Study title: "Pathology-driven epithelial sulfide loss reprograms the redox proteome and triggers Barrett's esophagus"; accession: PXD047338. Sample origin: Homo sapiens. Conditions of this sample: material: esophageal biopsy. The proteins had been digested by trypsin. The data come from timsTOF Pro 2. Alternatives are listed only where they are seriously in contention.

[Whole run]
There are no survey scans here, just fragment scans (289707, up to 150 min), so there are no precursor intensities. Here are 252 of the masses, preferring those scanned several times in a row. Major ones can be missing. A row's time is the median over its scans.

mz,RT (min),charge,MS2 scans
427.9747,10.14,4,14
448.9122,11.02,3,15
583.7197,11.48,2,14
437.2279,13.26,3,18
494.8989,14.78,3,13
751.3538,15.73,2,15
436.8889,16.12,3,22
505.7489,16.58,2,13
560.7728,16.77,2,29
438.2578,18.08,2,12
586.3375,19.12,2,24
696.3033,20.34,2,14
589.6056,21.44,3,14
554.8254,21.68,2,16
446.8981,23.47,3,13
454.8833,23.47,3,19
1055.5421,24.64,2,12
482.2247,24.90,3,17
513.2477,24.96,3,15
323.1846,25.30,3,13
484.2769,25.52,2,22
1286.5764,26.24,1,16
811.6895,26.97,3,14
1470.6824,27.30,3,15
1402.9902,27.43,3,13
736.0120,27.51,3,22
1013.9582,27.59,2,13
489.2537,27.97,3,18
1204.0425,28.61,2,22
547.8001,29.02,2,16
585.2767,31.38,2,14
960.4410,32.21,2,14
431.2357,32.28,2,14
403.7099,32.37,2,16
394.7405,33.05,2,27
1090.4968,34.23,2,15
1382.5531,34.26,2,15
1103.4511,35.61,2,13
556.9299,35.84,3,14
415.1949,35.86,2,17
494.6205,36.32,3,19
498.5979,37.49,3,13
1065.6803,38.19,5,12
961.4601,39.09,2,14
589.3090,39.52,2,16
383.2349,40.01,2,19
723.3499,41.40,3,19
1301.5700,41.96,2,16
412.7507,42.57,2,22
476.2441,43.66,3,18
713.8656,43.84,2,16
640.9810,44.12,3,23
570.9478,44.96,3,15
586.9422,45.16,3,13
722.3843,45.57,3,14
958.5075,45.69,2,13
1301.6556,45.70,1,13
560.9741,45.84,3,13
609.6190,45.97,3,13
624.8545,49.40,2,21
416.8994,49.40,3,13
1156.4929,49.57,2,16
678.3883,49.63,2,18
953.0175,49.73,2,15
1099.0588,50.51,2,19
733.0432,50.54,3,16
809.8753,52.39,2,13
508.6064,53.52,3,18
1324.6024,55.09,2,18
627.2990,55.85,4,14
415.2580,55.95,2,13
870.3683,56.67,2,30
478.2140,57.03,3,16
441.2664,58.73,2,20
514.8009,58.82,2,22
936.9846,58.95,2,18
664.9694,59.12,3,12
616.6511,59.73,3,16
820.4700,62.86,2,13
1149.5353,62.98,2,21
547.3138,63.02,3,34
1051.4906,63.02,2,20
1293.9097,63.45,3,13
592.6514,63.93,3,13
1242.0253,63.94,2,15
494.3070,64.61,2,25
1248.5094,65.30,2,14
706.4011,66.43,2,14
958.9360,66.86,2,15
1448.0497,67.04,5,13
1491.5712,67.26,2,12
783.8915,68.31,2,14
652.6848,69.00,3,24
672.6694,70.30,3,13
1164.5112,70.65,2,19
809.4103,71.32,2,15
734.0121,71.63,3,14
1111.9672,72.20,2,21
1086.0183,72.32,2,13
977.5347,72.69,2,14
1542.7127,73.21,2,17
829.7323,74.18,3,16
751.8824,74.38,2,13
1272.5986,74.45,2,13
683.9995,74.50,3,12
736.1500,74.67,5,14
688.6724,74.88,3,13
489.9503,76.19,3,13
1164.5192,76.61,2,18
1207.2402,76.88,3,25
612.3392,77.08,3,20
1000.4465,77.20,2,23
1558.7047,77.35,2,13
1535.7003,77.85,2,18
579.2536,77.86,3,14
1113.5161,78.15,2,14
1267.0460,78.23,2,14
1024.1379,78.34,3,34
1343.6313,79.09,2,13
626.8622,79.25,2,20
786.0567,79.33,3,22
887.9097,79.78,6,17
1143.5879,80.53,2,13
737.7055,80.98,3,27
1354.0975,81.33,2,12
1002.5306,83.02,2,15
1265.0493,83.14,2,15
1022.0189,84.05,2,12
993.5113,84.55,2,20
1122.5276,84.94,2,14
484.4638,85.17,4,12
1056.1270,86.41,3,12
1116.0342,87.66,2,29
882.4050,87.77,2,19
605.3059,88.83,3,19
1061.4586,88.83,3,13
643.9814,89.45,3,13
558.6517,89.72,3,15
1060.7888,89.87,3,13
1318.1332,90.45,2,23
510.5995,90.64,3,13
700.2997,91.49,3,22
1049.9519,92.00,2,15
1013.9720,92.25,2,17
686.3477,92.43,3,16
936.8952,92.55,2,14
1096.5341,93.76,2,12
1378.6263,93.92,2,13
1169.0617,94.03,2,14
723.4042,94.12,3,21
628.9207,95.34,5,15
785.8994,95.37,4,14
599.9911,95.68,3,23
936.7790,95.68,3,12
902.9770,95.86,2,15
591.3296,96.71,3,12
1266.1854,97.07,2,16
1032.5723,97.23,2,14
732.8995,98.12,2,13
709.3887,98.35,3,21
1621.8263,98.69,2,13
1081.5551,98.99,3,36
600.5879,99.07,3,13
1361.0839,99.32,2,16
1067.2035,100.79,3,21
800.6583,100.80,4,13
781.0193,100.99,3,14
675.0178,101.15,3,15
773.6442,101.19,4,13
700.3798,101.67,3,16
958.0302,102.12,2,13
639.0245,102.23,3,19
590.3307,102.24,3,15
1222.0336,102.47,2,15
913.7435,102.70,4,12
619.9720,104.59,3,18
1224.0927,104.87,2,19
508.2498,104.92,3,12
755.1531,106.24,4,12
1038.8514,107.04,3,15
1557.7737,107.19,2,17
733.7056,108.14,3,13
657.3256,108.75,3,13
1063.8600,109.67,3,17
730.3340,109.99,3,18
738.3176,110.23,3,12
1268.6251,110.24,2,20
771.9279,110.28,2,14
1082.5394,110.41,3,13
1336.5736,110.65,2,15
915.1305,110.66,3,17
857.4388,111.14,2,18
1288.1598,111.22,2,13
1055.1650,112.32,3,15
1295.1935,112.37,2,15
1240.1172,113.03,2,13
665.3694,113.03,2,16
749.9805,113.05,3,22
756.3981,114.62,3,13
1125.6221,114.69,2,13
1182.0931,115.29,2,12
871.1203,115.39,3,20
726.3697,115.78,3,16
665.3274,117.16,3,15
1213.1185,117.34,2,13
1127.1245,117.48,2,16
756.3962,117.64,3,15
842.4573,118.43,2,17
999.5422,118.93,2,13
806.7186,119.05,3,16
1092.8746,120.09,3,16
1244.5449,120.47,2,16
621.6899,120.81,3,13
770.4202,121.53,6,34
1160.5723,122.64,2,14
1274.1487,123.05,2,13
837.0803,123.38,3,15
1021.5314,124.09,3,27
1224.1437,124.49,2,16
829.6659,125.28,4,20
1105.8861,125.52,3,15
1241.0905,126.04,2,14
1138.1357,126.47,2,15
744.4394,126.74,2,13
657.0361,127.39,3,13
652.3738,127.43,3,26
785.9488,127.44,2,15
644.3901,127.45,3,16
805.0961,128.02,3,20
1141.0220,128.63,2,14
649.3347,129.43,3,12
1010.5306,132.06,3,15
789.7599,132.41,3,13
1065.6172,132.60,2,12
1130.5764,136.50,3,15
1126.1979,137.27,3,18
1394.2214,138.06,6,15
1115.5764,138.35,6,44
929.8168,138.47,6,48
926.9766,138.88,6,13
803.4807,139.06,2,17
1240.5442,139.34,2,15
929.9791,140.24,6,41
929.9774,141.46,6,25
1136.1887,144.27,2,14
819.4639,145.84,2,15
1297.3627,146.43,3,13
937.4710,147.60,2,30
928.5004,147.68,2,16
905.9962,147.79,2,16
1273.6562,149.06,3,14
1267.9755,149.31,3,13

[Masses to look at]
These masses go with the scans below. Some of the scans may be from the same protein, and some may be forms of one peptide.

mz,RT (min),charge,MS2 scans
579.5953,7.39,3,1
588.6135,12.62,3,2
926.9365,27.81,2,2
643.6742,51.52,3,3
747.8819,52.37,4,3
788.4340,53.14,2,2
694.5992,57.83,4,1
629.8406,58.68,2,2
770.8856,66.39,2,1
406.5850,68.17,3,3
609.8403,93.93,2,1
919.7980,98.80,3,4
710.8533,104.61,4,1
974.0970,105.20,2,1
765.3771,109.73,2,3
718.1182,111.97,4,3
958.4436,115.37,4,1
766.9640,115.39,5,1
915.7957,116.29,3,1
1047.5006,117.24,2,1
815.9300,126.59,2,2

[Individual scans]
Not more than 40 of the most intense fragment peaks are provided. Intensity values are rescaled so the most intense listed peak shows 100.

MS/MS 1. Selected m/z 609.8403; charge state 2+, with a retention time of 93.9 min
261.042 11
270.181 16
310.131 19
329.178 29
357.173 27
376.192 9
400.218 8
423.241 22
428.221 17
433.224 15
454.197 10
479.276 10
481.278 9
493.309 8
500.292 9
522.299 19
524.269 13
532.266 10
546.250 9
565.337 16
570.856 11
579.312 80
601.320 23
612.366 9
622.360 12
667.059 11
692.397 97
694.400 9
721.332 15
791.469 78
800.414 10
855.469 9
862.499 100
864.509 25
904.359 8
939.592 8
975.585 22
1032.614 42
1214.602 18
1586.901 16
Proposed sequence: ADGLAVIGVLM(diox)K
Certainty: 0.85
Ion assignments: {"y4": 522.299, "y5": 579.312, "y6": 692.397, "y7": 791.469, "y8": 862.499, "y9": 975.585, "y10": 1032.614, "b4": 357.173, "b5": 428.221, "y8-NH3++": 423.241, "b7-H2O": 622.360, "a4": 329.178, "a5": 400.218, "p-NH3++": 601.320, "internal VIG": 270.181}

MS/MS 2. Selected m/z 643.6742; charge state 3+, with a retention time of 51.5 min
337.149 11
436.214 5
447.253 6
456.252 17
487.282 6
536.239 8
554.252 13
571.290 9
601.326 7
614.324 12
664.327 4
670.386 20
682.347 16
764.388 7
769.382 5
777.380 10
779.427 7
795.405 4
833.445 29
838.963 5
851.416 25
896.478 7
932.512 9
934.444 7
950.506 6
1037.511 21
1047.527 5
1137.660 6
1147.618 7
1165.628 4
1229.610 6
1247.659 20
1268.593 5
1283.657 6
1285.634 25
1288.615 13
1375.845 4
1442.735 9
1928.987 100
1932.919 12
Proposed sequence: HDTSLKPISVSYNPATAK
Certainty: 0.99
Ion assignments: {"y5": 487.282, "y6": 601.326, "y7": 764.388, "y8": 851.416, "y9": 950.506, "y10": 1037.511, "y12": 1247.659, "y16++": 838.963, "y17++": 896.478, "b5": 554.252, "b6": 682.347, "b11": 1165.628, "b13": 1442.735, "y15-H2O++": 779.427, "b5-H2O": 536.239, "b6-H2O": 664.327, "b11-H2O": 1147.618, "p": 1928.987}
Probable second peptide in the scan: EPQVYTLPPSR (2+), giving y4 456.252, y6 670.386, y7 833.445, y8 932.512

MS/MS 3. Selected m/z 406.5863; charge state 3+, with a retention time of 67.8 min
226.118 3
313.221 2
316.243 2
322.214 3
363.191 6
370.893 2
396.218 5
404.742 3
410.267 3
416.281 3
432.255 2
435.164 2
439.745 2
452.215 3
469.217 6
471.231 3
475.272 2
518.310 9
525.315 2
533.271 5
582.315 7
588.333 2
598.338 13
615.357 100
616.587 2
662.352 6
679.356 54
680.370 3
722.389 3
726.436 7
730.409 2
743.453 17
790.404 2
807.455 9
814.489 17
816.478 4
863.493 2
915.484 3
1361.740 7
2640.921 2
Proposed sequence: ILIAKPIM(ox)FR
Certainty: 0.99
Ion assignments: {"y3": 469.217, "y4": 582.315, "y5": 679.356, "y6": 807.455, "y7++": 439.745, "y5-CH4SO": 615.357, "y6-CH4SO": 743.453, "y7-CH4SO": 814.489, "internal IAK": 313.221}

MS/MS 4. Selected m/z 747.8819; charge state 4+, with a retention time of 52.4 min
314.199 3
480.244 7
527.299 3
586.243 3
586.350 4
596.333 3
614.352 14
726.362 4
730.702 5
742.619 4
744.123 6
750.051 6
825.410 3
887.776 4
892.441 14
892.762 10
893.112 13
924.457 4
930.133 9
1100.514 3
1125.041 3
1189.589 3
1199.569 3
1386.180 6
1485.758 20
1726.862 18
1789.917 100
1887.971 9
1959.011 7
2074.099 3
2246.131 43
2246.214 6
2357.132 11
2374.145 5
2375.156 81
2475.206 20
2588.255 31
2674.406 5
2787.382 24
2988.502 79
Proposed sequence: SLLSNVEGDNAVPM(ox)QHNNRPTQPLKGR
Certainty: 0.90
Ion assignments: {"y15": 1789.917, "y18": 2074.099, "y20": 2246.131, "y21": 2375.156, "y22+++": 825.410, "y23": 2588.255, "y24+++": 892.441, "y25+++": 930.133, "b6": 614.352, "b11": 1100.514, "b12": 1199.569, "y21-H2O": 2357.132, "y25-NH3++": 1386.180, "b6-H2O": 596.333, "b7-NH3": 726.362, "a6": 586.350, "p": 2988.502}

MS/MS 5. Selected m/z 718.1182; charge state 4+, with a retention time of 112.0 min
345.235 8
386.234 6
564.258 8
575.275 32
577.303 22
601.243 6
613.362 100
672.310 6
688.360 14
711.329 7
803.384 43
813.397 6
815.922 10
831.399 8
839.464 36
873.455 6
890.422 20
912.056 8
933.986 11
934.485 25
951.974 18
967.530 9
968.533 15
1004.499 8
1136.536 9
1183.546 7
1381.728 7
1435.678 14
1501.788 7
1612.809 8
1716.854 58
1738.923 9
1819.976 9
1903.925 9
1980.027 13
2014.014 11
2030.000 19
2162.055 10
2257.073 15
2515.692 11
Proposed sequence: KGISLNPEQWSQLKEQISDIDDAVR
Certainty: 0.99
Ion assignments: {"y5": 575.275, "y6": 688.360, "y7": 803.384, "y8": 890.422, "y13": 1501.788, "y15": 1716.854, "y16++": 951.974, "y19": 2257.073, "b4": 386.234, "b6": 613.362, "b8": 839.464, "b9": 967.530, "b10++": 577.303, "b15": 1738.923, "b16++": 933.986, "b17": 1980.027, "y14-NH3": 1612.809, "y17-NH3": 2014.014, "b16++ isotope": 934.485}

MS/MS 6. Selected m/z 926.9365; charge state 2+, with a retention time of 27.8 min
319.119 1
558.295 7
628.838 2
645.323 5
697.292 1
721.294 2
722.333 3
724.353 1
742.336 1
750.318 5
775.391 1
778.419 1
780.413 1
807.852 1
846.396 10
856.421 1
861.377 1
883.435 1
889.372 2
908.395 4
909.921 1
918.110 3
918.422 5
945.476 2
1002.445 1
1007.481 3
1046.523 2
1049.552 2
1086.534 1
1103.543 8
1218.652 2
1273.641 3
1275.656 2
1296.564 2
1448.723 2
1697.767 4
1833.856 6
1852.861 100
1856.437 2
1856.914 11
Proposed sequence: SSGSSSSGLGTVSNSPASQR
Certainty: 0.99
Ion assignments: {"y5": 558.295, "y6": 645.323, "y8": 846.396, "y9": 945.476, "y10": 1046.523, "y11": 1103.543, "y13": 1273.641, "y15++": 724.353, "y19++": 883.435, "b4": 319.119, "b9": 750.318, "b11": 908.395, "b12": 1007.481, "y7-NH3": 742.336, "y11-NH3": 1086.534, "p-NH3++": 918.422, "p": 1852.861}

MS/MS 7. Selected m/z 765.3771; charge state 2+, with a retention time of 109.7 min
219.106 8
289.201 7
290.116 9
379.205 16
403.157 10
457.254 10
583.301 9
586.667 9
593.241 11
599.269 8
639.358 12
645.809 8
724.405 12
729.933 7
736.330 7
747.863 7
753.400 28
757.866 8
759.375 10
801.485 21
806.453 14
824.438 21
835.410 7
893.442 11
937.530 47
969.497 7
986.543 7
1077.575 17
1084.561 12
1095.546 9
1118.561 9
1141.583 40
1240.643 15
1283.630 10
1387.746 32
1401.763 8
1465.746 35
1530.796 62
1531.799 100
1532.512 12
Proposed sequence: AAM(ox)VGM(ox)LANFLGFR
Certainty: 0.99
Ion assignments: {"y3": 379.205, "y5": 639.358, "y6": 753.400, "y7": 824.438, "y8": 937.530, "y9": 1084.561, "y10": 1141.583, "y11": 1240.643, "b3": 290.116, "b6": 593.241, "y10-CH4SO": 1077.575}

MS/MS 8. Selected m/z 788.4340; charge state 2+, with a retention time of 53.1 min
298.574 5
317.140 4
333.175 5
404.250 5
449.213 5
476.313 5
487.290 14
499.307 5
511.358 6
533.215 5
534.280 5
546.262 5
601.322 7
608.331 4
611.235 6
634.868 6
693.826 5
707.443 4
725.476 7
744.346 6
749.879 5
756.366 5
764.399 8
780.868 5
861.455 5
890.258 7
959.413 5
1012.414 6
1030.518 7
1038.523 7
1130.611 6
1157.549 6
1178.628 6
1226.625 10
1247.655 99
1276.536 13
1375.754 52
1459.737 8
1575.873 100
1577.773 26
Compared with scan 2, this peptide measures about 353.15 Da lighter. The peaks in common include scan 2's y5, y6, y7 and y12.
Proposed sequence: SLKPISVSYNPATAK
Certainty: 0.75
Ion assignments: {"y5": 487.290, "y6": 601.322, "y7": 764.399, "y12": 1247.655, "y13": 1375.754, "b7-H2O": 707.443, "p": 1575.873}

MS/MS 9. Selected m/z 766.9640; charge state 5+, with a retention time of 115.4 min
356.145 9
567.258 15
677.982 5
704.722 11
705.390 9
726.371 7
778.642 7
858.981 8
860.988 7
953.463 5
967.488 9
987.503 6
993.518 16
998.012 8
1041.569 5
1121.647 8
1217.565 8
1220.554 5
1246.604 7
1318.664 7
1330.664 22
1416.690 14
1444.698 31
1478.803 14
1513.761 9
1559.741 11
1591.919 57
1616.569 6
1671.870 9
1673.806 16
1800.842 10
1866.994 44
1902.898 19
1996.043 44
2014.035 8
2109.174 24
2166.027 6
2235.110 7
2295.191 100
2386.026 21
Proposed sequence: M(ox)GGEDDELKGLLGLPEEETELDNLTEFNTAHNKR
Certainty: 0.60
Ion assignments: {"y8": 987.503, "y11": 1330.664, "y13": 1559.741, "y16": 1902.898, "y17+++": 677.982, "b14": 1444.698, "a14": 1416.690}

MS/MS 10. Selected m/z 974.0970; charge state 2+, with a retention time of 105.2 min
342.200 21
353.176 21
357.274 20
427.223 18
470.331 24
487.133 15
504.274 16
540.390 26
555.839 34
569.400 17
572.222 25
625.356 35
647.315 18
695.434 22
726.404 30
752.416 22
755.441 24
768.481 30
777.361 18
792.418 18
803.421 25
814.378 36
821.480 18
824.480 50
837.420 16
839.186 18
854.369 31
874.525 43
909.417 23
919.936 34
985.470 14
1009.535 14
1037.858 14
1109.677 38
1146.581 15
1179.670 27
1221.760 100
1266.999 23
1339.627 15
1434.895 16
Proposed sequence: (ac)-SGLITIVVLLGIAFVVYK
Certainty: 0.60
Ion assignments: {"y6": 726.404, "b12": 1221.760}

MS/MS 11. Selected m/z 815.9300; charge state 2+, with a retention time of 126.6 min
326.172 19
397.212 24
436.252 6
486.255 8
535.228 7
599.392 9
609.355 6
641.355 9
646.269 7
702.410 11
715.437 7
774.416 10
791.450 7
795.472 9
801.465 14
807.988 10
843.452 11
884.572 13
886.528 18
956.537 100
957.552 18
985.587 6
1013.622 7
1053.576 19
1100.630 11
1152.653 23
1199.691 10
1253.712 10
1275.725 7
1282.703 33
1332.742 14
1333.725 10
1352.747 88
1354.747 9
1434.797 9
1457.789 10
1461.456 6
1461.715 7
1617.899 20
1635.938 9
Proposed sequence: ASDSAVDVAIEILATR
Certainty: 0.90
Ion assignments: {"y6": 702.410, "y8": 886.528, "y9": 985.587, "y10": 1100.630, "y11": 1199.691, "b7": 646.269, "y12-NH3": 1253.712}

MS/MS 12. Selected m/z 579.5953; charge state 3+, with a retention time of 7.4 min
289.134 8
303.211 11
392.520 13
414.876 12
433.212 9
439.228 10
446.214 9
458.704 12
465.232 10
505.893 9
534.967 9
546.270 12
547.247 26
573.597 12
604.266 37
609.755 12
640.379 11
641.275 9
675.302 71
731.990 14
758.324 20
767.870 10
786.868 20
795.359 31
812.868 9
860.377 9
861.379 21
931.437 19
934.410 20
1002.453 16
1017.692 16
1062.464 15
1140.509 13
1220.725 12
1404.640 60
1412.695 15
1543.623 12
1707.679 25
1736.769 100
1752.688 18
Proposed sequence: FGQGAHHAAGQAGN(deam)EAGR
Certainty: 0.90
Ion assignments: {"y5": 547.247, "y6": 604.266, "y7": 675.302, "y9": 860.377, "y10": 931.437, "y11": 1002.453, "y15": 1404.640, "y17++": 795.359, "b10": 934.410, "y16-NH3++": 758.324, "b10-H2O++": 458.704, "p-H2O+++": 573.597, "p": 1736.769}

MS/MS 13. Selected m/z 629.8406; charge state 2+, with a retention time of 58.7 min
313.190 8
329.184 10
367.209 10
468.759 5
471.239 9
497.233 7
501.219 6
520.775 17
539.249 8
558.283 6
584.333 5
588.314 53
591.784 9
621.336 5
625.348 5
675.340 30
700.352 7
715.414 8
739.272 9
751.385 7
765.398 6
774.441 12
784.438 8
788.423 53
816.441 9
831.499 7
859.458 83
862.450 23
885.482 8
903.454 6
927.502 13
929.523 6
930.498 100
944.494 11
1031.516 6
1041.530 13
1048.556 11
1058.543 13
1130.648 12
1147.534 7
Proposed sequence: SLQAALSGNLER
Certainty: 0.99
Ion assignments: {"y5": 588.314, "y6": 675.340, "y7": 788.423, "y8": 859.458, "y9": 930.498, "y10": 1058.543, "b3": 329.184, "b6": 584.333, "y10-NH3": 1041.530, "y10-H2O++": 520.775, "p-NH3++": 621.336}

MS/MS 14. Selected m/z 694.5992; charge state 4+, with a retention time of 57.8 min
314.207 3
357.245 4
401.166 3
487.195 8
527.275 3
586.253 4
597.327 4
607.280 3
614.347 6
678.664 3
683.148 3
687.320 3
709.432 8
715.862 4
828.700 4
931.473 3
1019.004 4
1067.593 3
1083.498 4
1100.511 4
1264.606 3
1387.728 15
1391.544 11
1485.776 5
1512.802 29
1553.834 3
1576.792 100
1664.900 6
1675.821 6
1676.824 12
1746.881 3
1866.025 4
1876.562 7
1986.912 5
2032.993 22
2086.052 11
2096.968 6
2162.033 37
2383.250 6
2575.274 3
Relative to scan 4, this peptide measures about 213.13 Da lighter. The peaks in common include scan 4's b6 and b11. Shifted by that mass: scan 4's y15 to 1576.792 (y13 here), y20 to 2032.993 (y18 here), y21 to 2162.033 (y19 here).
Proposed sequence: SLLSNVEGDNAVPM(ox)QHNNRPTQPLK
Certainty: 0.90
Ion assignments: {"y3": 357.245, "y9": 1067.593, "y13": 1576.792, "y15": 1746.881, "y18": 2032.993, "y19": 2162.033, "y23": 2575.274, "b3": 314.207, "b6": 614.347, "b11": 1100.511, "y13-CH4SO": 1512.802, "b6-NH3": 597.327, "b11-NH3": 1083.498, "internal VEGD": 401.166}

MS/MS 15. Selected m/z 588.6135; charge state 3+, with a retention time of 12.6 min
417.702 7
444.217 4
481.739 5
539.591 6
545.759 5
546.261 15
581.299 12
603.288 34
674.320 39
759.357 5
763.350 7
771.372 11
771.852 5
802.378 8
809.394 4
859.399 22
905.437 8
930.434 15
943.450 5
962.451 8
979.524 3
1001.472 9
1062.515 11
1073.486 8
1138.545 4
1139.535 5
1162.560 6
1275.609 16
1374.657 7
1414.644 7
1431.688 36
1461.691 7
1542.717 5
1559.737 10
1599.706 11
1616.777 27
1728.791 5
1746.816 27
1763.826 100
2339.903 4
Proposed sequence: FGQGVHHAAGQAGNEAGR
Certainty: 0.99
Ion assignments: {"y5": 546.261, "y6": 603.288, "y7": 674.320, "y8": 802.378, "y9": 859.399, "y10": 930.434, "y11": 1001.472, "y12": 1138.545, "y13": 1275.609, "y14": 1374.657, "y15": 1431.688, "y16": 1559.737, "y17": 1616.777, "y17+++": 539.591, "b7": 763.350, "b8++": 417.702, "b9": 905.437, "b10": 962.451, "b10++": 481.739, "b11++": 545.759, "y15-NH3": 1414.644, "y16-NH3": 1542.717, "y16-H2O++": 771.372, "y16-NH3++": 771.852, "b9-H2O++": 444.217, "b11-NH3": 1073.486, "p": 1763.826}

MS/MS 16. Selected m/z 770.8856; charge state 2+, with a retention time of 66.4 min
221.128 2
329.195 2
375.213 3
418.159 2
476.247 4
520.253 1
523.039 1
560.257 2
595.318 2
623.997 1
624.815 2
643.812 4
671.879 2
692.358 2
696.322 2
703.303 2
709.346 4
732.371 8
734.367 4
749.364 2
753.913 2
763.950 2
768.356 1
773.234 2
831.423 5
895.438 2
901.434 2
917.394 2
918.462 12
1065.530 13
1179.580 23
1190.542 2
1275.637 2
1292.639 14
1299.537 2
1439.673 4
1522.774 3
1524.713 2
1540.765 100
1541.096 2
Proposed sequence: TFLNFSVDKDAQR
Certainty: 0.99
Ion assignments: {"y6": 732.371, "y7": 831.423, "y8": 918.462, "y9": 1065.530, "y10": 1179.580, "y11": 1292.639, "b4": 476.247, "y8-NH3": 901.434, "y11-NH3": 1275.637, "a2": 221.128, "p": 1540.765}

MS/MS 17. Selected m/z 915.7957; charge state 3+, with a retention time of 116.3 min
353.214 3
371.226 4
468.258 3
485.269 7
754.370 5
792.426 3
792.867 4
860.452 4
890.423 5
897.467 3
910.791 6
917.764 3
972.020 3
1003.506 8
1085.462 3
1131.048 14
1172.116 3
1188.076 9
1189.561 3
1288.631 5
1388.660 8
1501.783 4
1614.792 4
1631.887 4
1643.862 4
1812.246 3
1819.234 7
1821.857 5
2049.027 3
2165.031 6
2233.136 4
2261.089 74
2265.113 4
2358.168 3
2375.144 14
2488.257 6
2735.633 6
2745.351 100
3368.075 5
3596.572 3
Proposed sequence: GISLNPEQW(kyn)SQLKEQISDIDDAVR
Certainty: 0.35
Ion assignments: {"y8": 890.423, "y9": 1003.506, "y13": 1501.783, "y19": 2261.089, "y19++": 1131.048, "y20": 2375.144, "y20++": 1188.076, "y21": 2488.257, "b4": 371.226, "b5": 485.269, "b14": 1614.792, "y20-NH3": 2358.168, "b4-H2O": 353.214, "p": 2745.351}

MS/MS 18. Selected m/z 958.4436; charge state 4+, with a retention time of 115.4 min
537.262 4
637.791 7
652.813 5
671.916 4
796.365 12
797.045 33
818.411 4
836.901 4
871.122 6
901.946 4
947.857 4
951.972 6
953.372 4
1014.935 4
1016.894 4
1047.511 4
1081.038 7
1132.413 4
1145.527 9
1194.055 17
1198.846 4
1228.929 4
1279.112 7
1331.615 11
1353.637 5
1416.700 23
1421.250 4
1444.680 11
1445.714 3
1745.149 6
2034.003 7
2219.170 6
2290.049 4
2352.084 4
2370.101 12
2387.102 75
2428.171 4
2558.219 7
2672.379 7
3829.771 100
Proposed sequence: M(ox)GGEDDELKGLLGLPEEETELDNLTEFNTAHNKR
Certainty: 0.60
Ion assignments: {"y16++": 951.972, "y19": 2290.049, "y19++": 1145.527, "y20+++": 796.365, "y22++": 1279.112, "b12++": 637.791, "b13": 1331.615, "b14": 1444.680, "b22": 2387.102, "b22++": 1194.055, "b22-NH3": 2370.101, "a14": 1416.700}

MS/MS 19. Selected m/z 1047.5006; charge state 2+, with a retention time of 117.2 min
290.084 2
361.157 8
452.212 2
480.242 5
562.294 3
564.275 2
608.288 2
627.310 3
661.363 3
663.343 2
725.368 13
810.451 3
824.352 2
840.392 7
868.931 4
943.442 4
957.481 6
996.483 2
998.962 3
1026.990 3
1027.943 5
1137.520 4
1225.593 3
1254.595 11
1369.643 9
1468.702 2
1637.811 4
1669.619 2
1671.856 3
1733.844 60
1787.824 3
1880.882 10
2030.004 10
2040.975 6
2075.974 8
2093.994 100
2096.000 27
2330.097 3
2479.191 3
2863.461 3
Proposed sequence: VNM(ox)PPAVDPAEFFVLM(ox)ER
Certainty: 0.90
Ion assignments: {"y4": 564.275, "y5": 663.343, "y7": 957.481, "y10": 1254.595, "y11": 1369.643, "y12": 1468.702, "y15": 1733.844, "y16": 1880.882, "b3": 361.157, "b7": 725.368, "b8": 840.392, "b11": 1137.520, "b6-CH4SO": 562.294, "b6-H2O": 608.288, "b7-CH4SO": 661.363, "p": 2093.994, "internal PPAVD": 480.242}

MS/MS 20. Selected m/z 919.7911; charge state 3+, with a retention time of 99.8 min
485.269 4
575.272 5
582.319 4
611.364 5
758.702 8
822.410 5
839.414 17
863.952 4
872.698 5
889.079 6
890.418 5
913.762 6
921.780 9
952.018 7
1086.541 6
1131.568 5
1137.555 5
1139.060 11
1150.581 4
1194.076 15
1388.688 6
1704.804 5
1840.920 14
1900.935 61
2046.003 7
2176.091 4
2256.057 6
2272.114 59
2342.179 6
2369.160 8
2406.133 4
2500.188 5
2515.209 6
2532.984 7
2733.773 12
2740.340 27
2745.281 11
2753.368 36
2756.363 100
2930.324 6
Proposed sequence: GISLNPEQW(ox)SQLKEQISDIDDAVR
Certainty: 0.35
Ion assignments: {"y5": 575.272, "y8": 890.418, "y10": 1131.568, "y12": 1388.688, "y18": 2176.091, "y20++": 1194.076, "y21": 2500.188, "b5": 485.269, "b6": 582.319, "b8": 839.414, "y16-H2O": 1900.935, "y19-NH3": 2256.057, "y20-H2O": 2369.160, "b8-NH3": 822.410}

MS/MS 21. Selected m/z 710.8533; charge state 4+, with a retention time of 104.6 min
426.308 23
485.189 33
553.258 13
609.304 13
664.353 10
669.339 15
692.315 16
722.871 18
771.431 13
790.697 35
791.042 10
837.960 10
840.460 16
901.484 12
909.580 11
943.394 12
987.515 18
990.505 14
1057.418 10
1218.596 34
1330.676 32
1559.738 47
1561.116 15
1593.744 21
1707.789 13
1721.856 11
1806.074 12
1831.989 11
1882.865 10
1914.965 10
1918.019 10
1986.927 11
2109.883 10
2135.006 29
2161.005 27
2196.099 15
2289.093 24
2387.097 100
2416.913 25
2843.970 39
Proposed sequence: GLLGLPEEETELDNLTEFNTAHNKR
Certainty: 0.90
Ion assignments: {"y7": 840.460, "y8": 987.515, "y10++": 609.304, "y11": 1330.676, "y12++": 722.871, "y13": 1559.738, "y18": 2161.005, "y20": 2387.097, "internal PEEE": 485.189}

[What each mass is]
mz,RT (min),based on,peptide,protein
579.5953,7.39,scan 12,FGQGAHHAAGQAGN(deam)EAGR,SBSN
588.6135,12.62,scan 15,FGQGVHHAAGQAGNEAGR,SBSN
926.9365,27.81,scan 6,SSGSSSSGLGTVSNSPASQR,PHF8
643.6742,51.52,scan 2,HDTSLKPISVSYNPATAK,CA1
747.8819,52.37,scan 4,SLLSNVEGDNAVPM(ox)QHNNRPTQPLKGR,CA1
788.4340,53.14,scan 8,SLKPISVSYNPATAK (uncertain),"CA1, if the peptide is right"
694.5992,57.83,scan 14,SLLSNVEGDNAVPM(ox)QHNNRPTQPLK,CA1
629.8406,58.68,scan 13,SLQAALSGNLER,ANXA9
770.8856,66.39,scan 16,TFLNFSVDKDAQR,ANXA9
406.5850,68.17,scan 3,ILIAKPIM(ox)FR,G3BP2
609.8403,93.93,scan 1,ADGLAVIGVLM(diox)K,CA1
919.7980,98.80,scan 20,GISLNPEQW(ox)SQLKEQISDIDDAVR (only a guess),"SUB1, if the peptide is right"
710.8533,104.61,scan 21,GLLGLPEEETELDNLTEFNTAHNKR,PPP1R8
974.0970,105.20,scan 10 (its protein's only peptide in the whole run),(ac)-SGLITIVVLLGIAFVVYK (uncertain),"SARAF, if the peptide is right (rests on one peptide)"
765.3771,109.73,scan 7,AAM(ox)VGM(ox)LANFLGFR,AGT
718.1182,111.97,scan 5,KGISLNPEQWSQLKEQISDIDDAVR,SUB1
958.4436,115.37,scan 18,M(ox)GGEDDELKGLLGLPEEETELDNLTEFNTAHNKR (uncertain),"PPP1R8, if the peptide is right"
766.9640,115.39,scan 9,M(ox)GGEDDELKGLLGLPEEETELDNLTEFNTAHNKR (uncertain),"PPP1R8, if the peptide is right"
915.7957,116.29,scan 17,GISLNPEQW(kyn)SQLKEQISDIDDAVR (only a guess),"SUB1, if the peptide is right"
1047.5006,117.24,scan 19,VNM(ox)PPAVDPAEFFVLM(ox)ER,MRPS26
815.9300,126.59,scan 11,ASDSAVDVAIEILATR,ANXA9

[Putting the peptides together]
- Scans 1, 2, 4 and 14: 4 peptides of Carbonic anhydrase 1 (CA1, P00915). These scans cover residues 41-58, 139-150 and 229-255 of its 261 residues. Scan 8 may belong here too.
- Scans 11, 13 and 16: 3 peptides of Annexin A9 (ANXA9, O76027). These scans cover residues 37-49, 94-105 and 128-143 of its 345 residues.
- Scans 12 and 15: 2 peptides of Suprabasin (SBSN, Q6UWP8). These scans cover residues 170-187 and 242-259 of its 590 residues.